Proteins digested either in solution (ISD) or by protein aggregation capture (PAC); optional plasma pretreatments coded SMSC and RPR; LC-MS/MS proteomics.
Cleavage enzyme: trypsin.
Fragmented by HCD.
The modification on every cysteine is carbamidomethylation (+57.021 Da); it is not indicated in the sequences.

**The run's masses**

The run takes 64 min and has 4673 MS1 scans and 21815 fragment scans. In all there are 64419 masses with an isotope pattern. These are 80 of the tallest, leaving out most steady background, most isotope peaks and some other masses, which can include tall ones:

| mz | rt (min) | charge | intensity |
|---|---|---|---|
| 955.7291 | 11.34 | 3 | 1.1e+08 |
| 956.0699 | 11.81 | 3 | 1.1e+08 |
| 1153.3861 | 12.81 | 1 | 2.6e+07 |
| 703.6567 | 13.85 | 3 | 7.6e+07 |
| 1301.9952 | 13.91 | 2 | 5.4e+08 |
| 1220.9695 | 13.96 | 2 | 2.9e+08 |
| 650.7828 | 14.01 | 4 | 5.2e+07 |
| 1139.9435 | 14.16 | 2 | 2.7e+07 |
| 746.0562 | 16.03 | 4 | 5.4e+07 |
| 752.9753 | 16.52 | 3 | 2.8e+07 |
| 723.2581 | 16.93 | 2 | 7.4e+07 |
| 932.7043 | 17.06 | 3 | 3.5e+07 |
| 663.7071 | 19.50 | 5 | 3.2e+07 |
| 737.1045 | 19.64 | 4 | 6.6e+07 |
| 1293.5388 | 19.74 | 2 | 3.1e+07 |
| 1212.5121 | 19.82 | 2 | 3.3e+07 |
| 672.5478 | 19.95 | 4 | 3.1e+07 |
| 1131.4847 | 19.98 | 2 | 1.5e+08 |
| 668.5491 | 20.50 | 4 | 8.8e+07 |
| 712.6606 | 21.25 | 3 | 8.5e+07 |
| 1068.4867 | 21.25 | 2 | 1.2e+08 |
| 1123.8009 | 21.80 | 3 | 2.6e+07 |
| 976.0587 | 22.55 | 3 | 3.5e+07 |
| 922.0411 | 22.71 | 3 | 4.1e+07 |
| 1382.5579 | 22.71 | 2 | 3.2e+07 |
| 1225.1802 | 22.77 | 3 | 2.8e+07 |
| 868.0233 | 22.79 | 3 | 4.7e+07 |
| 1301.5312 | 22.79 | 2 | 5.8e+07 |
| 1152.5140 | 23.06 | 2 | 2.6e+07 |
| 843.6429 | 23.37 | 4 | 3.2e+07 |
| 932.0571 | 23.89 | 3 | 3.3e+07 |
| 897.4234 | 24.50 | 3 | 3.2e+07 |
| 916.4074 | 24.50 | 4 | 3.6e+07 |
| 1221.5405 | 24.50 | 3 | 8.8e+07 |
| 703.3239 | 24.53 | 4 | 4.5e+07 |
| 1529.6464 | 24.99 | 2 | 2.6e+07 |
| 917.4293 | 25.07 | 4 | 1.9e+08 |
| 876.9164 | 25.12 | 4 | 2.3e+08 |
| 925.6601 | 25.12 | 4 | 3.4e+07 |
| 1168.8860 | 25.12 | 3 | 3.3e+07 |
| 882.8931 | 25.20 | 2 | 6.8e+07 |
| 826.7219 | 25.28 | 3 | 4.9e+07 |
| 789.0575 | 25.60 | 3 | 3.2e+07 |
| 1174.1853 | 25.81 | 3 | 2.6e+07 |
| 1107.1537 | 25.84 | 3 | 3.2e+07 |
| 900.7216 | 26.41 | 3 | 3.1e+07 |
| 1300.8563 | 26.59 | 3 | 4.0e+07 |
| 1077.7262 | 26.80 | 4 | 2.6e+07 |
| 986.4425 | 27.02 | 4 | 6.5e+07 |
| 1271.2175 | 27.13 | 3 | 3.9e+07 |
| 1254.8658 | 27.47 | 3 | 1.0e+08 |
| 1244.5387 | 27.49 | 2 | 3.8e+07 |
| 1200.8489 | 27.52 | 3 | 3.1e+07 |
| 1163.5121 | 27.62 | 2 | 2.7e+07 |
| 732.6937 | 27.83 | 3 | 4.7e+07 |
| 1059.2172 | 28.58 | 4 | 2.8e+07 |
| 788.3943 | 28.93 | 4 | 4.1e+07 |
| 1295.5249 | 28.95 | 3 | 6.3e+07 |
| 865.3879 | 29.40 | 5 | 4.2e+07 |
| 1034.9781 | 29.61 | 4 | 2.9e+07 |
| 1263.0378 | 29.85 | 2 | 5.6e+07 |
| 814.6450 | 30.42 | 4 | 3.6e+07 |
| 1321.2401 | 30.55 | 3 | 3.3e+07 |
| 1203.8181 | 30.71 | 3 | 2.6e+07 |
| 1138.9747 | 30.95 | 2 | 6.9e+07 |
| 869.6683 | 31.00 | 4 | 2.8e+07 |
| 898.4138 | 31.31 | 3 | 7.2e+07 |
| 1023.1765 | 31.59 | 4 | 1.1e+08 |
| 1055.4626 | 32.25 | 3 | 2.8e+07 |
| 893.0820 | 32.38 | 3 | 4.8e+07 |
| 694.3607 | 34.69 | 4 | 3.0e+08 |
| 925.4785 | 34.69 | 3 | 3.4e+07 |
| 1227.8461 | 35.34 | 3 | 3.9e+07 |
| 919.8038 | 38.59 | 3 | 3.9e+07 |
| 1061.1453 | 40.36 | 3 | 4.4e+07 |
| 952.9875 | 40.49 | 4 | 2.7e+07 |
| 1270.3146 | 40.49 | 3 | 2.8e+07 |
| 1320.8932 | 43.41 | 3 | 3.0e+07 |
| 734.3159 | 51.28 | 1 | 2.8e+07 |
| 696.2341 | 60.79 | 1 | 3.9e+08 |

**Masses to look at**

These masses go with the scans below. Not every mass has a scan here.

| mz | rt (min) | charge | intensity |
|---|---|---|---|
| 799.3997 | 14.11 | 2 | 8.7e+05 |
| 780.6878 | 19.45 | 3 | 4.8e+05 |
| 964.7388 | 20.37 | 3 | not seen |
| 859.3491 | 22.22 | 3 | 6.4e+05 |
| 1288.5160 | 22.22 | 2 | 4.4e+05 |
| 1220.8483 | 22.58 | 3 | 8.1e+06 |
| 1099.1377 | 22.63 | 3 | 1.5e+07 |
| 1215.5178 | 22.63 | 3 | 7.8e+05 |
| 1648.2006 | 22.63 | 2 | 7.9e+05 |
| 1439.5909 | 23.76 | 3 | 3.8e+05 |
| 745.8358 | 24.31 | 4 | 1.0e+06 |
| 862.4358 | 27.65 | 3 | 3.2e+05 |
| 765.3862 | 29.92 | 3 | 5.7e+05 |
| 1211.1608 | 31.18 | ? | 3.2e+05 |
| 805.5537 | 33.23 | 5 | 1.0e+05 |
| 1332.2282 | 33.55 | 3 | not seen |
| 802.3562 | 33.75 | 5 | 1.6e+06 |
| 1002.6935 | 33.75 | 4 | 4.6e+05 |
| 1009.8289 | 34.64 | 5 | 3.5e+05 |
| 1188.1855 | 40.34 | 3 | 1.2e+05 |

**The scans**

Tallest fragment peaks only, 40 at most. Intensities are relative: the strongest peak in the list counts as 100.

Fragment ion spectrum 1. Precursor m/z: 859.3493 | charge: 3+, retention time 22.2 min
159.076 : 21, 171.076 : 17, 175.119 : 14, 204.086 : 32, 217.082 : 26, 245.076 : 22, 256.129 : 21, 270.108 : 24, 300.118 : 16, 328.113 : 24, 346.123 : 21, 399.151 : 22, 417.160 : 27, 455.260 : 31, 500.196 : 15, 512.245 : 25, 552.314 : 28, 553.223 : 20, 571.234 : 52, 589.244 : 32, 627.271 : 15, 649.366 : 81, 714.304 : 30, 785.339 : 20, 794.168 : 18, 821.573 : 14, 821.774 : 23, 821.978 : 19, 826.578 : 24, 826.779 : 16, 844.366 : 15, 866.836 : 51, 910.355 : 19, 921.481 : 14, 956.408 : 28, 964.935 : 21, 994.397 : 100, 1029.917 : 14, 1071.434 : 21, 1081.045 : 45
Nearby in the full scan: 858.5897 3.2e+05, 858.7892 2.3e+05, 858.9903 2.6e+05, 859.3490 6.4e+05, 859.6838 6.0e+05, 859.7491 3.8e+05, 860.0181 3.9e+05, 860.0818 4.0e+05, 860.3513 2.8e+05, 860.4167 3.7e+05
Peak annotations: {"159.076": "int AS", "175.119": "y(1)", "217.082": "a(2)", "245.076": "b(2)", "256.129": "int PAS", "328.113": "b(3)-H2O", "346.123": "b(3)", "399.151": "b(4)-H2O", "417.160": "b(4)", "500.196": "b(5)-H2O", "512.245": "y(4)", "571.234": "b(6)-H2O", "589.244": "b(6)", "627.271": "y(5)", "714.304": "y(6)", "785.339": "y(7)", "844.366": "b(9)", "866.836": "y(16)²⁺", "910.355": "y(17)²⁺", "956.408": "y(9)", "994.397": "y(19)²⁺", "1029.917": "y(20)²⁺", "1071.434": "y(10)"}
Candidates:
- DETATAPASPTTDSCDGNASDSSYR (confidence 99%)

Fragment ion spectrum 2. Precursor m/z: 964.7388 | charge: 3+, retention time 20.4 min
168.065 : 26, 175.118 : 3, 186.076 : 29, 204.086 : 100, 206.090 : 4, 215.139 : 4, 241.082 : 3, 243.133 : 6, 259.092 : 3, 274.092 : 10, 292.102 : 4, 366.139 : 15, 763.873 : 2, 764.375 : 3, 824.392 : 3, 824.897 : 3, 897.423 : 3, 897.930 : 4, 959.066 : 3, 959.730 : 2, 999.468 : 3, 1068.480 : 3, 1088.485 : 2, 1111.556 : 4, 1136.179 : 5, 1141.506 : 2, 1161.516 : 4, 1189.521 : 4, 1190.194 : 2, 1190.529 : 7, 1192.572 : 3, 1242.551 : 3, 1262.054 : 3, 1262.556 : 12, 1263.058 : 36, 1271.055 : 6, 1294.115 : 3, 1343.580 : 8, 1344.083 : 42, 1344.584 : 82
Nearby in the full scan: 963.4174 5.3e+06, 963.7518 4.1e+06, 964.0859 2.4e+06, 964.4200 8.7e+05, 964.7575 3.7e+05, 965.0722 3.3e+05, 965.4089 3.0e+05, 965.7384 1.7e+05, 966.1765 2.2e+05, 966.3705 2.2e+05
Peak annotations: {"215.139": "a(2)", "243.133": "b(2)", "959.066": "p-NH3³⁺"}
Candidates:
- IEEEEEEENGDSVVQNNNTSQM(+15.99)SHK (confidence 60%)
- something else (confidence 40%)

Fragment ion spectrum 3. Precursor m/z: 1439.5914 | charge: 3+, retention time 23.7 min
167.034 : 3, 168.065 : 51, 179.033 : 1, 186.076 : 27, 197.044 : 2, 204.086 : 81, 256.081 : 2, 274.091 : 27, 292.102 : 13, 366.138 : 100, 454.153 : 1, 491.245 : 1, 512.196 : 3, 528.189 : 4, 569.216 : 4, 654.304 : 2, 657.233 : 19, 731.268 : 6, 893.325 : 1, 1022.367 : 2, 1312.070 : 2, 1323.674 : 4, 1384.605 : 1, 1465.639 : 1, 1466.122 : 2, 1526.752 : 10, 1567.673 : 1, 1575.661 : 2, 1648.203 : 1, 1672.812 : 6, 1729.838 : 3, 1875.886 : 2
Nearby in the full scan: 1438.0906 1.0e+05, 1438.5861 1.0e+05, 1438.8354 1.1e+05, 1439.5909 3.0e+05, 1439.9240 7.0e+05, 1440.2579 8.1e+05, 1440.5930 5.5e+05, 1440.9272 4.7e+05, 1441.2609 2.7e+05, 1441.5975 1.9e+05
Peak annotations: {"168.065": "oxonium HexNAc-2H2O", "186.076": "oxonium HexNAc-H2O", "204.086": "oxonium HexNAc", "274.091": "oxonium NeuAc-H2O", "292.102": "oxonium NeuAc", "366.138": "oxonium HexHexNAc", "491.245": "y(4)", "512.196": "oxonium HexHexNAcFuc", "528.189": "oxonium Hex2HexNAc", "654.304": "y(5)", "657.233": "oxonium HexHexNAcNeuAc", "1323.674": "Y0", "1526.752": "Y1", "1672.812": "Y1+Fuc", "1729.838": "Y2", "1875.886": "Y2+Fuc"}
Candidates:
- IVN(+2993.08)ETLYENTK (confidence 90%)

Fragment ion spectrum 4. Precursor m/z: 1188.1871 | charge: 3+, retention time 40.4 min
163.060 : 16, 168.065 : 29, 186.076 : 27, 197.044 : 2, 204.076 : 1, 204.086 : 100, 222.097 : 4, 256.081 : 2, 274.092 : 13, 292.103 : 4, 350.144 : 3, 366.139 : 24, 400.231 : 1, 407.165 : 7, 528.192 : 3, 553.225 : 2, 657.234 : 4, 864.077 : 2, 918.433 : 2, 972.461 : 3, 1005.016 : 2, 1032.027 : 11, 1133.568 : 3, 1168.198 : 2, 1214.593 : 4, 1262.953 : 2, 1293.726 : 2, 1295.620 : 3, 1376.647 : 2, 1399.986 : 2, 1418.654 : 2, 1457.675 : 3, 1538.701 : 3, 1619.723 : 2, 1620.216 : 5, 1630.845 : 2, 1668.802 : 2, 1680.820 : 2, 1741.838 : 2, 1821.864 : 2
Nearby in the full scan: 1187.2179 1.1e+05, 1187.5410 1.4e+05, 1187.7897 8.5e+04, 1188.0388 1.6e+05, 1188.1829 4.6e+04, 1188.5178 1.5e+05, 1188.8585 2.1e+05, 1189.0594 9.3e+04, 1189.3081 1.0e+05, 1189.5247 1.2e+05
Peak annotations: no ion series assigned
Candidates: unassigned

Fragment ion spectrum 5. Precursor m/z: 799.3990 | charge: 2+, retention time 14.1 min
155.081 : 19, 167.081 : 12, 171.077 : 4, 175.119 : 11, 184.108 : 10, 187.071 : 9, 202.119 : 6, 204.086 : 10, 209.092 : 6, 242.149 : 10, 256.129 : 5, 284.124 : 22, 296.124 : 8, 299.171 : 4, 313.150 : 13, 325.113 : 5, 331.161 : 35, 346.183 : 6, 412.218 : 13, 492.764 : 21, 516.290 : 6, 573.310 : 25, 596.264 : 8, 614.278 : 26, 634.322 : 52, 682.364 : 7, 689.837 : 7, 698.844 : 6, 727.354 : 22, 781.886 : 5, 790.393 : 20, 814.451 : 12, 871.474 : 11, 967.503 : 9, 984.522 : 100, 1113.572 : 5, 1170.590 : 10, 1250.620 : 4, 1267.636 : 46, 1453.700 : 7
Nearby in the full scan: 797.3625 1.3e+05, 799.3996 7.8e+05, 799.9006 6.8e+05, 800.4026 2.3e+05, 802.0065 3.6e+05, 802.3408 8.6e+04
Peak annotations: no ion series assigned
Candidates: none found

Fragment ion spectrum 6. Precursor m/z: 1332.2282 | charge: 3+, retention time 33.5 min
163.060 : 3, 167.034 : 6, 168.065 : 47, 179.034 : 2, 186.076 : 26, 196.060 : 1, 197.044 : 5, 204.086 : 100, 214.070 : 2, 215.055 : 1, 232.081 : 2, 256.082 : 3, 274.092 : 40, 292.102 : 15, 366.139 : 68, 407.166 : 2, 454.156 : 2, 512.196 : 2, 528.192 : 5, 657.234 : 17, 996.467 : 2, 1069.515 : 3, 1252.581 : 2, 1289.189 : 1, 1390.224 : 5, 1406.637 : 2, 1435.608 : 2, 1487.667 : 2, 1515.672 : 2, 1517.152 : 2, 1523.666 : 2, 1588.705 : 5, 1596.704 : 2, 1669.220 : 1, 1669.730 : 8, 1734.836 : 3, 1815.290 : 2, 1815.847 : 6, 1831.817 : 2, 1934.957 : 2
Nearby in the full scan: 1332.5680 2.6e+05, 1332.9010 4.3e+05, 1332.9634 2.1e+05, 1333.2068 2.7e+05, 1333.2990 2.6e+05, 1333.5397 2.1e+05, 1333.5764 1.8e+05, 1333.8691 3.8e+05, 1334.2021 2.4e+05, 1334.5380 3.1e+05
Peak annotations: no ion series assigned
Candidates: no peptide assigned

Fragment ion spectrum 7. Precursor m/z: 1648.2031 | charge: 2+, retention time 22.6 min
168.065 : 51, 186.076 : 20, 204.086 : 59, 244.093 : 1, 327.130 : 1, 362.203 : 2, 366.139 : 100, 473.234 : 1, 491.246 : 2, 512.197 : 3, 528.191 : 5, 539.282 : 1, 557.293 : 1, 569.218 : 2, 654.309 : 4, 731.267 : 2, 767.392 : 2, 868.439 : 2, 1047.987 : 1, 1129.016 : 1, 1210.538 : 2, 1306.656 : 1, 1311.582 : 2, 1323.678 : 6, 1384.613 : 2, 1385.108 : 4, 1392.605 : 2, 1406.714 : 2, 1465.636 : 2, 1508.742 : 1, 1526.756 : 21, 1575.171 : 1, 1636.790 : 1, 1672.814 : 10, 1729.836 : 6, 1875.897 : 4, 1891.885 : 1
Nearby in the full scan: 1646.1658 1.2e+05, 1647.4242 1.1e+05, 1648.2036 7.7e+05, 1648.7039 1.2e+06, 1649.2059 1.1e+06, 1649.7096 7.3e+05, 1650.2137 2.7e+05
Peak annotations: {"168.065": "oxonium HexNAc-2H2O", "186.076": "oxonium HexNAc-H2O", "204.086": "oxonium HexNAc", "244.093": "int NE", "362.203": "y(3)", "366.139": "oxonium HexHexNAc", "473.234": "y(4)-H2O", "491.246": "y(4)", "512.197": "oxonium HexHexNAcFuc", "528.191": "oxonium Hex2HexNAc", "539.282": "b(5)-H2O", "557.293": "b(5)", "654.309": "y(5)", "767.392": "y(6)", "868.439": "y(7)", "1323.678": "Y0", "1526.756": "Y1", "1672.814": "Y1+Fuc", "1729.836": "Y2", "1875.897": "Y2+Fuc", "1891.885": "Y3"}
Candidates:
- IVN(+1971.72)ETLYENTK (confidence 90%)

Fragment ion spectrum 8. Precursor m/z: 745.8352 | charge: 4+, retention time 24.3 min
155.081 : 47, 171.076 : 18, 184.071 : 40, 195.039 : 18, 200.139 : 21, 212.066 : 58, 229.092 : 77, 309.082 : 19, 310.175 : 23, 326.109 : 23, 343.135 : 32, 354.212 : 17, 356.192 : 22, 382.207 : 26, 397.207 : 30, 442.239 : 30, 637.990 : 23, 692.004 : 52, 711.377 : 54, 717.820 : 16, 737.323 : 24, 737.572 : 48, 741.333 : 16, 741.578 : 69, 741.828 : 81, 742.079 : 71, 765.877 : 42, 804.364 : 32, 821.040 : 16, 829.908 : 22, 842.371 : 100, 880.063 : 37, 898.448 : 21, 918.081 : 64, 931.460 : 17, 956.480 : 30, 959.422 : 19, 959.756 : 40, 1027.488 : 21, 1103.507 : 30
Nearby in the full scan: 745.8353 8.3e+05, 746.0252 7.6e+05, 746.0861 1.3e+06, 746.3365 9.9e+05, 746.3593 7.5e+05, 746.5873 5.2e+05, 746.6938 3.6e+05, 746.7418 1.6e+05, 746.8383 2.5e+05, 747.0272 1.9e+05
Peak annotations: {"212.066": "b(2)-NH3", "229.092": "b(2)", "310.175": "y(2)", "326.109": "b(3)-NH3", "343.135": "b(3)", "397.207": "y(3)", "717.820": "y(13)-NH3²⁺", "741.333": "p-H2O⁴⁺", "741.578": "p-NH3⁴⁺", "741.828": "p-NH3⁴⁺ 13C", "742.079": "p-NH3⁴⁺ 13C2", "842.371": "y(22)³⁺", "880.063": "y(23)³⁺", "898.448": "y(8)", "918.081": "y(24)³⁺", "1027.488": "y(9)"}
Candidates:
- NNNIDM(+15.99)EVERPSNSEAHETDTAISYK (confidence 90%)

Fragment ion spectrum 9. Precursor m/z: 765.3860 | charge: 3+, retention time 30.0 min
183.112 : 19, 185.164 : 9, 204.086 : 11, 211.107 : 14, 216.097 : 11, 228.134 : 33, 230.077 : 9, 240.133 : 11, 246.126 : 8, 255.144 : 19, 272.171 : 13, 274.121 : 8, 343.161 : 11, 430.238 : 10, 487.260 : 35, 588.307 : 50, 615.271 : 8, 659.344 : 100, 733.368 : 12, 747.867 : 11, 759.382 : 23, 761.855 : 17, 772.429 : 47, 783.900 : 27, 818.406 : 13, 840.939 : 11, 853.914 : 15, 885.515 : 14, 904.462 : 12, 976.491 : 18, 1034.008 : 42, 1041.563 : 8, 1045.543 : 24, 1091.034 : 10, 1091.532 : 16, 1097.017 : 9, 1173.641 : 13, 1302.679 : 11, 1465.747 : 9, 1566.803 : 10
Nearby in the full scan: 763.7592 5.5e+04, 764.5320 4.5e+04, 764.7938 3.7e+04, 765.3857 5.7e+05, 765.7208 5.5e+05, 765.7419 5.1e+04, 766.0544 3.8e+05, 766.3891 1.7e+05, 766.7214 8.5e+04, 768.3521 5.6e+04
Peak annotations: {"211.107": "b(2)-NH3", "216.097": "int SQ", "228.134": "b(2)", "230.077": "int ND", "246.126": "int CL-CO", "255.144": "y(2)-NH3", "272.171": "y(2)", "274.121": "int CL", "343.161": "b(3)", "430.238": "y(4)", "487.260": "y(5)", "588.307": "y(6)", "615.271": "b(6)", "659.344": "y(7)", "733.368": "y(13)²⁺", "759.382": "p-H2O³⁺", "761.855": "b(13)²⁺", "772.429": "y(8)", "783.900": "y(14)²⁺", "818.406": "b(14)²⁺", "853.914": "b(15)²⁺", "885.515": "y(9)", "976.491": "y(18)²⁺", "1034.008": "y(19)²⁺", "1045.543": "y(10)", "1091.034": "y(20)²⁺", "1091.532": "y(20)²⁺ 13C", "1173.641": "y(11)", "1302.679": "y(12)", "1465.747": "y(13)", "1566.803": "y(14)"}
Candidates:
- LNDGSQITYEKCLIATGGTPR (confidence 99%)

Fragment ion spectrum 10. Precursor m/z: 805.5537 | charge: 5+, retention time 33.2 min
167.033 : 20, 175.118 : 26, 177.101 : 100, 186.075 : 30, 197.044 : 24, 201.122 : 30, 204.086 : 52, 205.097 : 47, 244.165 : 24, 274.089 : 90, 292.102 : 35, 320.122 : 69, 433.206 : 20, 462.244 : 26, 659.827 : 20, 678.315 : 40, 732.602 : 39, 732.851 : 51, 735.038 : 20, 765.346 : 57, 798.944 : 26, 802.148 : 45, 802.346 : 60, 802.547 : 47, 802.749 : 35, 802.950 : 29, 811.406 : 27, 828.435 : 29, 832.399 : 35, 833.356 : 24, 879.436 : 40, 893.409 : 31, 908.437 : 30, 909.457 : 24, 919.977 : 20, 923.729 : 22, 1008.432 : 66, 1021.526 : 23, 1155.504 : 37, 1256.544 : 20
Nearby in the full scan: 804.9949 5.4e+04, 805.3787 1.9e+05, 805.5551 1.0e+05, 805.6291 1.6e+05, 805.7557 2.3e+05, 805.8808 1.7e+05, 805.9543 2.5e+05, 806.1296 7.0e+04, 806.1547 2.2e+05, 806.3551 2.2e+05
Peak annotations: {"175.118": "y(1)", "462.244": "y(3)", "678.315": "y(5)", "765.346": "y(6)", "802.148": "p-NH3⁵⁺", "802.346": "p-NH3⁵⁺ 13C", "802.547": "p-NH3⁵⁺ 13C2", "802.749": "p-NH3⁵⁺ 13C3", "893.409": "y(7)", "1008.432": "y(8)", "1155.504": "y(9)", "1256.544": "y(10)"}
Candidates:
- M(+15.99)TVSHLWFDNHIHTADTTEDQSGQTFDQSSETWR (confidence 60%)
- something else (confidence 40%)

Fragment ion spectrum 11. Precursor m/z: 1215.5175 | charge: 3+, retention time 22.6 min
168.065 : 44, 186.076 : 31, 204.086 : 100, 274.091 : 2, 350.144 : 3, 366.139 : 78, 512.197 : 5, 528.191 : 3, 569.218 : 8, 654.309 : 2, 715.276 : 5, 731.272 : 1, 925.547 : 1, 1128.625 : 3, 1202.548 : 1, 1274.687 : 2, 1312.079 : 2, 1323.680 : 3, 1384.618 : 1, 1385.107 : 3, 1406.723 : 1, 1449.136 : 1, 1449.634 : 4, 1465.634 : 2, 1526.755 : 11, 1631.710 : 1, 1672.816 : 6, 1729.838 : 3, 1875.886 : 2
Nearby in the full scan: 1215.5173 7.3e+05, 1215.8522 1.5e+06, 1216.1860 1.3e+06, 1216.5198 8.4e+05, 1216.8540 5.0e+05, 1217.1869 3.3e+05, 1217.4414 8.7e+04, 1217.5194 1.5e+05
Peak annotations: no ion series assigned
Candidates: unknown

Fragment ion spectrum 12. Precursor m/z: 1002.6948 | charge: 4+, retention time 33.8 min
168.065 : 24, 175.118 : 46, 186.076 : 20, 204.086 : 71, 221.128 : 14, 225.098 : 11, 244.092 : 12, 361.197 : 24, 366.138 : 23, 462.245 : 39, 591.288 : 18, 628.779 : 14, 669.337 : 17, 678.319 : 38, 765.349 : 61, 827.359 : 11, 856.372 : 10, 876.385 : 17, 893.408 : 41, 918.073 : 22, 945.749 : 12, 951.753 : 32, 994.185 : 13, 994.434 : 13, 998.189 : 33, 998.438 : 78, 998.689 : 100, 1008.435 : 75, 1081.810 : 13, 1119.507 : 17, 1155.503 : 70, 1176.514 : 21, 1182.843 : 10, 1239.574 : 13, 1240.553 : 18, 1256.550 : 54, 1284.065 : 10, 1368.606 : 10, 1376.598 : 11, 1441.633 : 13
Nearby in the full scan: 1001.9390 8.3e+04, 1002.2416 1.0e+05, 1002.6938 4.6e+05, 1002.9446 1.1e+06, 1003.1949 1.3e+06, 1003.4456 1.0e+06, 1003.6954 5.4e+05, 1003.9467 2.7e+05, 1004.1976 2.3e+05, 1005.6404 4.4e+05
Peak annotations: {"175.118": "y(1)", "225.098": "int SH", "244.092": "int DQ", "361.197": "y(2)", "462.245": "y(3)", "591.288": "y(4)", "628.779": "y(10)²⁺", "669.337": "b(6)", "678.319": "y(5)", "765.349": "y(6)", "827.359": "b(21)³⁺", "856.372": "b(22)³⁺", "876.385": "y(7)-NH3", "893.408": "y(7)", "918.073": "b(24)³⁺", "951.753": "b(25)³⁺", "998.189": "p-H2O⁴⁺", "998.438": "p-NH3⁴⁺", "998.689": "p-NH3⁴⁺ 13C", "1008.435": "y(8)", "1081.810": "b(28)³⁺", "1155.503": "y(9)", "1176.514": "b(20)²⁺", "1182.843": "b(31)³⁺", "1240.553": "b(21)²⁺", "1256.550": "y(10)", "1284.065": "b(22)²⁺", "1368.606": "b(11)", "1376.598": "b(24)²⁺", "1441.633": "y(12)"}
Candidates:
- MTVSHLWFDNHIHTADTTEDQSGQTFDQSSETWR (confidence 90%)

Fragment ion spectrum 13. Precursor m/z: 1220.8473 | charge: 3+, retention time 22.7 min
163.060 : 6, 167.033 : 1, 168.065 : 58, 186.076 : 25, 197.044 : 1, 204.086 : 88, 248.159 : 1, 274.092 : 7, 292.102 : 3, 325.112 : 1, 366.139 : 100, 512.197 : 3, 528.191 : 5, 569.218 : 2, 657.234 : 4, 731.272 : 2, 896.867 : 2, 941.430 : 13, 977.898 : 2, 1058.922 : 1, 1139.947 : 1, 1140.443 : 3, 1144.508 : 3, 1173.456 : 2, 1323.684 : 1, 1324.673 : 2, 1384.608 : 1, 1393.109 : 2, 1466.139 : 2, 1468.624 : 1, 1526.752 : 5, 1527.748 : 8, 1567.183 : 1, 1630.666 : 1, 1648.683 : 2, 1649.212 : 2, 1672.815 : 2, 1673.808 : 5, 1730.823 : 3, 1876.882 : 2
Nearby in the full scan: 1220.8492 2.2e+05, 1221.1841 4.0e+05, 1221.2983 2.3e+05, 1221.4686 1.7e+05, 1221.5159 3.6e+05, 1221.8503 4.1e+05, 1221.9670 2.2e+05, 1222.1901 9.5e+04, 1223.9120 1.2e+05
Peak annotations: no ion series assigned
Candidates: no peptide assigned

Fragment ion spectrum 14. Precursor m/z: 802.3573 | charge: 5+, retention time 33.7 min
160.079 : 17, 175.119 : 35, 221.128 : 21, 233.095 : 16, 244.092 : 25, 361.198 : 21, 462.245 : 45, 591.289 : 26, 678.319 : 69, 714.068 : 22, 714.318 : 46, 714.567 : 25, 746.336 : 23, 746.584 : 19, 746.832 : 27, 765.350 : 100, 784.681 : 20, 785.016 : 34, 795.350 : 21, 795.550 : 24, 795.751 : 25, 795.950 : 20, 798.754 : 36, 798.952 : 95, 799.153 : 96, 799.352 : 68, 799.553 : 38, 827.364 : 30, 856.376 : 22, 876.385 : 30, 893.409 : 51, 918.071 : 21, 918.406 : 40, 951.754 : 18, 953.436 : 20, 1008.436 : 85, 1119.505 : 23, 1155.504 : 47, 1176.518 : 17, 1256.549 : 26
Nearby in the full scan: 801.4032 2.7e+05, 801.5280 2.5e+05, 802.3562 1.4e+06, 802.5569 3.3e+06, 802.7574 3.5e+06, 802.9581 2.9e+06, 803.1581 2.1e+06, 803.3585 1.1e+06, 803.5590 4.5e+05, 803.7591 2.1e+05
Same neutral mass as scan 12, at another charge and at about the same time. Shared peaks include scan 12's y(3), y(4), y(5), y(6), y(7), y(8), y(9) and y(10).
Peak annotations: {"175.119": "y(1)", "233.095": "b(2)", "244.092": "int DQ", "361.198": "y(2)", "462.245": "y(3)", "591.289": "y(4)", "678.319": "y(5)", "746.336": "b(19)³⁺", "765.350": "y(6)", "784.681": "b(20)³⁺", "785.016": "b(20)³⁺ 13C", "798.754": "p-H2O⁵⁺", "798.952": "p-NH3⁵⁺", "799.153": "p-NH3⁵⁺ 13C", "799.352": "p-NH3⁵⁺ 13C2", "799.553": "p-NH3⁵⁺ 13C3", "827.364": "b(21)³⁺", "856.376": "b(22)³⁺", "876.385": "y(7)-NH3", "893.409": "y(7)", "918.071": "b(24)³⁺", "918.406": "b(24)³⁺ 13C", "951.754": "b(25)³⁺", "953.436": "b(16)²⁺", "1008.436": "y(8)", "1155.504": "y(9)", "1176.518": "b(20)²⁺", "1256.549": "y(10)"}
Candidates:
- MTVSHLWFDNHIHTADTTEDQSGQTFDQSSETWR (confidence 90%)

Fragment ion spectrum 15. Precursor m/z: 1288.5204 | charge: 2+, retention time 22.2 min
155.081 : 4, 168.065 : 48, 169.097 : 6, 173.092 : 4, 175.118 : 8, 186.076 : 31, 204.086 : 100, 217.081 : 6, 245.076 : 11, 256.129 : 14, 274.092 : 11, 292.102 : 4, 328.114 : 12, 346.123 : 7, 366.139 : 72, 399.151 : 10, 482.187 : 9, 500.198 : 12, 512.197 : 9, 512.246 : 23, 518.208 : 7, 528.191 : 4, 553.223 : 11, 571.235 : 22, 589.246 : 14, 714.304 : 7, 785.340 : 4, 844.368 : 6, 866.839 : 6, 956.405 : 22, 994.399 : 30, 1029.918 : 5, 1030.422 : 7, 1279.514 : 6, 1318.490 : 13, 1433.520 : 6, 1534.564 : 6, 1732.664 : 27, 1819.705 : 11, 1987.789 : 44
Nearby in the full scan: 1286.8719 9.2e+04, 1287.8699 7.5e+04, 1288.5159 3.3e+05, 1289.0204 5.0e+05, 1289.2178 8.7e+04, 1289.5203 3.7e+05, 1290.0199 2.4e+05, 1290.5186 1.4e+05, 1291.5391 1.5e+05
Same neutral mass as scan 1, in a different charge state and at about the same time. Recurring here: that scan's y(1), y(4), y(6), y(7), y(9), y(16)²⁺, y(19)²⁺ and y(20)²⁺.
Peak annotations: {"155.081": "int TA-H2O", "169.097": "int AP", "173.092": "int TA", "175.118": "y(1)", "217.081": "a(2)", "245.076": "b(2)", "256.129": "int PAS", "328.114": "b(3)-H2O", "346.123": "b(3)", "399.151": "b(4)-H2O", "500.198": "b(5)-H2O", "512.246": "y(4)", "518.208": "b(5)", "571.235": "b(6)-H2O", "589.246": "b(6)", "714.304": "y(6)", "785.340": "y(7)", "844.368": "b(9)", "866.839": "y(16)²⁺", "956.405": "y(9)", "994.399": "y(19)²⁺", "1029.918": "y(20)²⁺", "1030.422": "y(20)²⁺ 13C", "1279.514": "p-H2O²⁺", "1318.490": "y(12)", "1433.520": "y(13)", "1534.564": "y(14)", "1732.664": "y(16)", "1819.705": "y(17)", "1987.789": "y(19)"}
Candidates:
- DETATAPASPTTDSCDGNASDSSYR (confidence 99%)

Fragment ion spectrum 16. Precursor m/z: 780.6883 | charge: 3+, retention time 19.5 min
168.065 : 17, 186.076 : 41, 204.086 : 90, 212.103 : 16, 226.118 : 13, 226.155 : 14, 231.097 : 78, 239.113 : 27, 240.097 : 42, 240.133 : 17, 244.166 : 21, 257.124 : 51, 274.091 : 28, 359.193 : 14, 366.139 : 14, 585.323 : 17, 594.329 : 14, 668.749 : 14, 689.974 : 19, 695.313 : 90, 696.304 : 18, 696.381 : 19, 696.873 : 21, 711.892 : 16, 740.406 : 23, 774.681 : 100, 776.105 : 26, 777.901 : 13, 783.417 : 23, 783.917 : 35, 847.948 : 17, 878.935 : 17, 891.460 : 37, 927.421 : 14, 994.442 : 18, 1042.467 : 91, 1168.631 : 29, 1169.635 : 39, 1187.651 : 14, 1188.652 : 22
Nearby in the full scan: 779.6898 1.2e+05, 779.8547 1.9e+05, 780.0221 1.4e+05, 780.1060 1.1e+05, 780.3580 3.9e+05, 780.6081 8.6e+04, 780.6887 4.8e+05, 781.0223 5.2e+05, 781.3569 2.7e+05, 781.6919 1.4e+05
Peak annotations: {"231.097": "y(2)", "239.113": "b(2)-H2O", "240.097": "b(2)-NH3", "257.124": "b(2)", "359.193": "y(3)", "695.313": "y(19)³⁺", "774.681": "p-H2O³⁺", "1042.467": "y(19)²⁺"}
Candidates:
- QQPPNSFSQQHSETQGAEKPD (confidence 60%)
- something else (confidence 40%)

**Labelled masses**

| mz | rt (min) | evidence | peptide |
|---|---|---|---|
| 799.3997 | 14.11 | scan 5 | not assigned |
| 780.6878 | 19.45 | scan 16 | QQPPNSFSQQHSETQGAEKPD (uncertain) |
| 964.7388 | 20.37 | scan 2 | IEEEEEEENGDSVVQNNNTSQM(+15.99)SHK (uncertain) |
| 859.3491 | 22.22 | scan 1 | DETATAPASPTTDSCDGNASDSSYR |
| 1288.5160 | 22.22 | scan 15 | DETATAPASPTTDSCDGNASDSSYR |
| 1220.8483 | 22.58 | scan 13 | not assigned |
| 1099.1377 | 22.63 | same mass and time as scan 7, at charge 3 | IVN(+1971.72)ETLYENTK |
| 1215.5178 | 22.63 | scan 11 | not assigned |
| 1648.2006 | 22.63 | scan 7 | IVN(+1971.72)ETLYENTK |
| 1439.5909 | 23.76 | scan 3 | IVN(+2993.08)ETLYENTK |
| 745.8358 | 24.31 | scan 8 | NNNIDM(+15.99)EVERPSNSEAHETDTAISYK |
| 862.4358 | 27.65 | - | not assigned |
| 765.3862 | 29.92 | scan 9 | LNDGSQITYEKCLIATGGTPR |
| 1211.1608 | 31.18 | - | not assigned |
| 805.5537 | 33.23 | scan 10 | M(+15.99)TVSHLWFDNHIHTADTTEDQSGQTFDQSSETWR (uncertain) |
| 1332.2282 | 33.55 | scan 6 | not assigned |
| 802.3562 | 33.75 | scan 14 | MTVSHLWFDNHIHTADTTEDQSGQTFDQSSETWR |
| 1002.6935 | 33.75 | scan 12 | MTVSHLWFDNHIHTADTTEDQSGQTFDQSSETWR |
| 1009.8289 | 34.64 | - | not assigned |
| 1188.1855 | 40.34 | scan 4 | not assigned |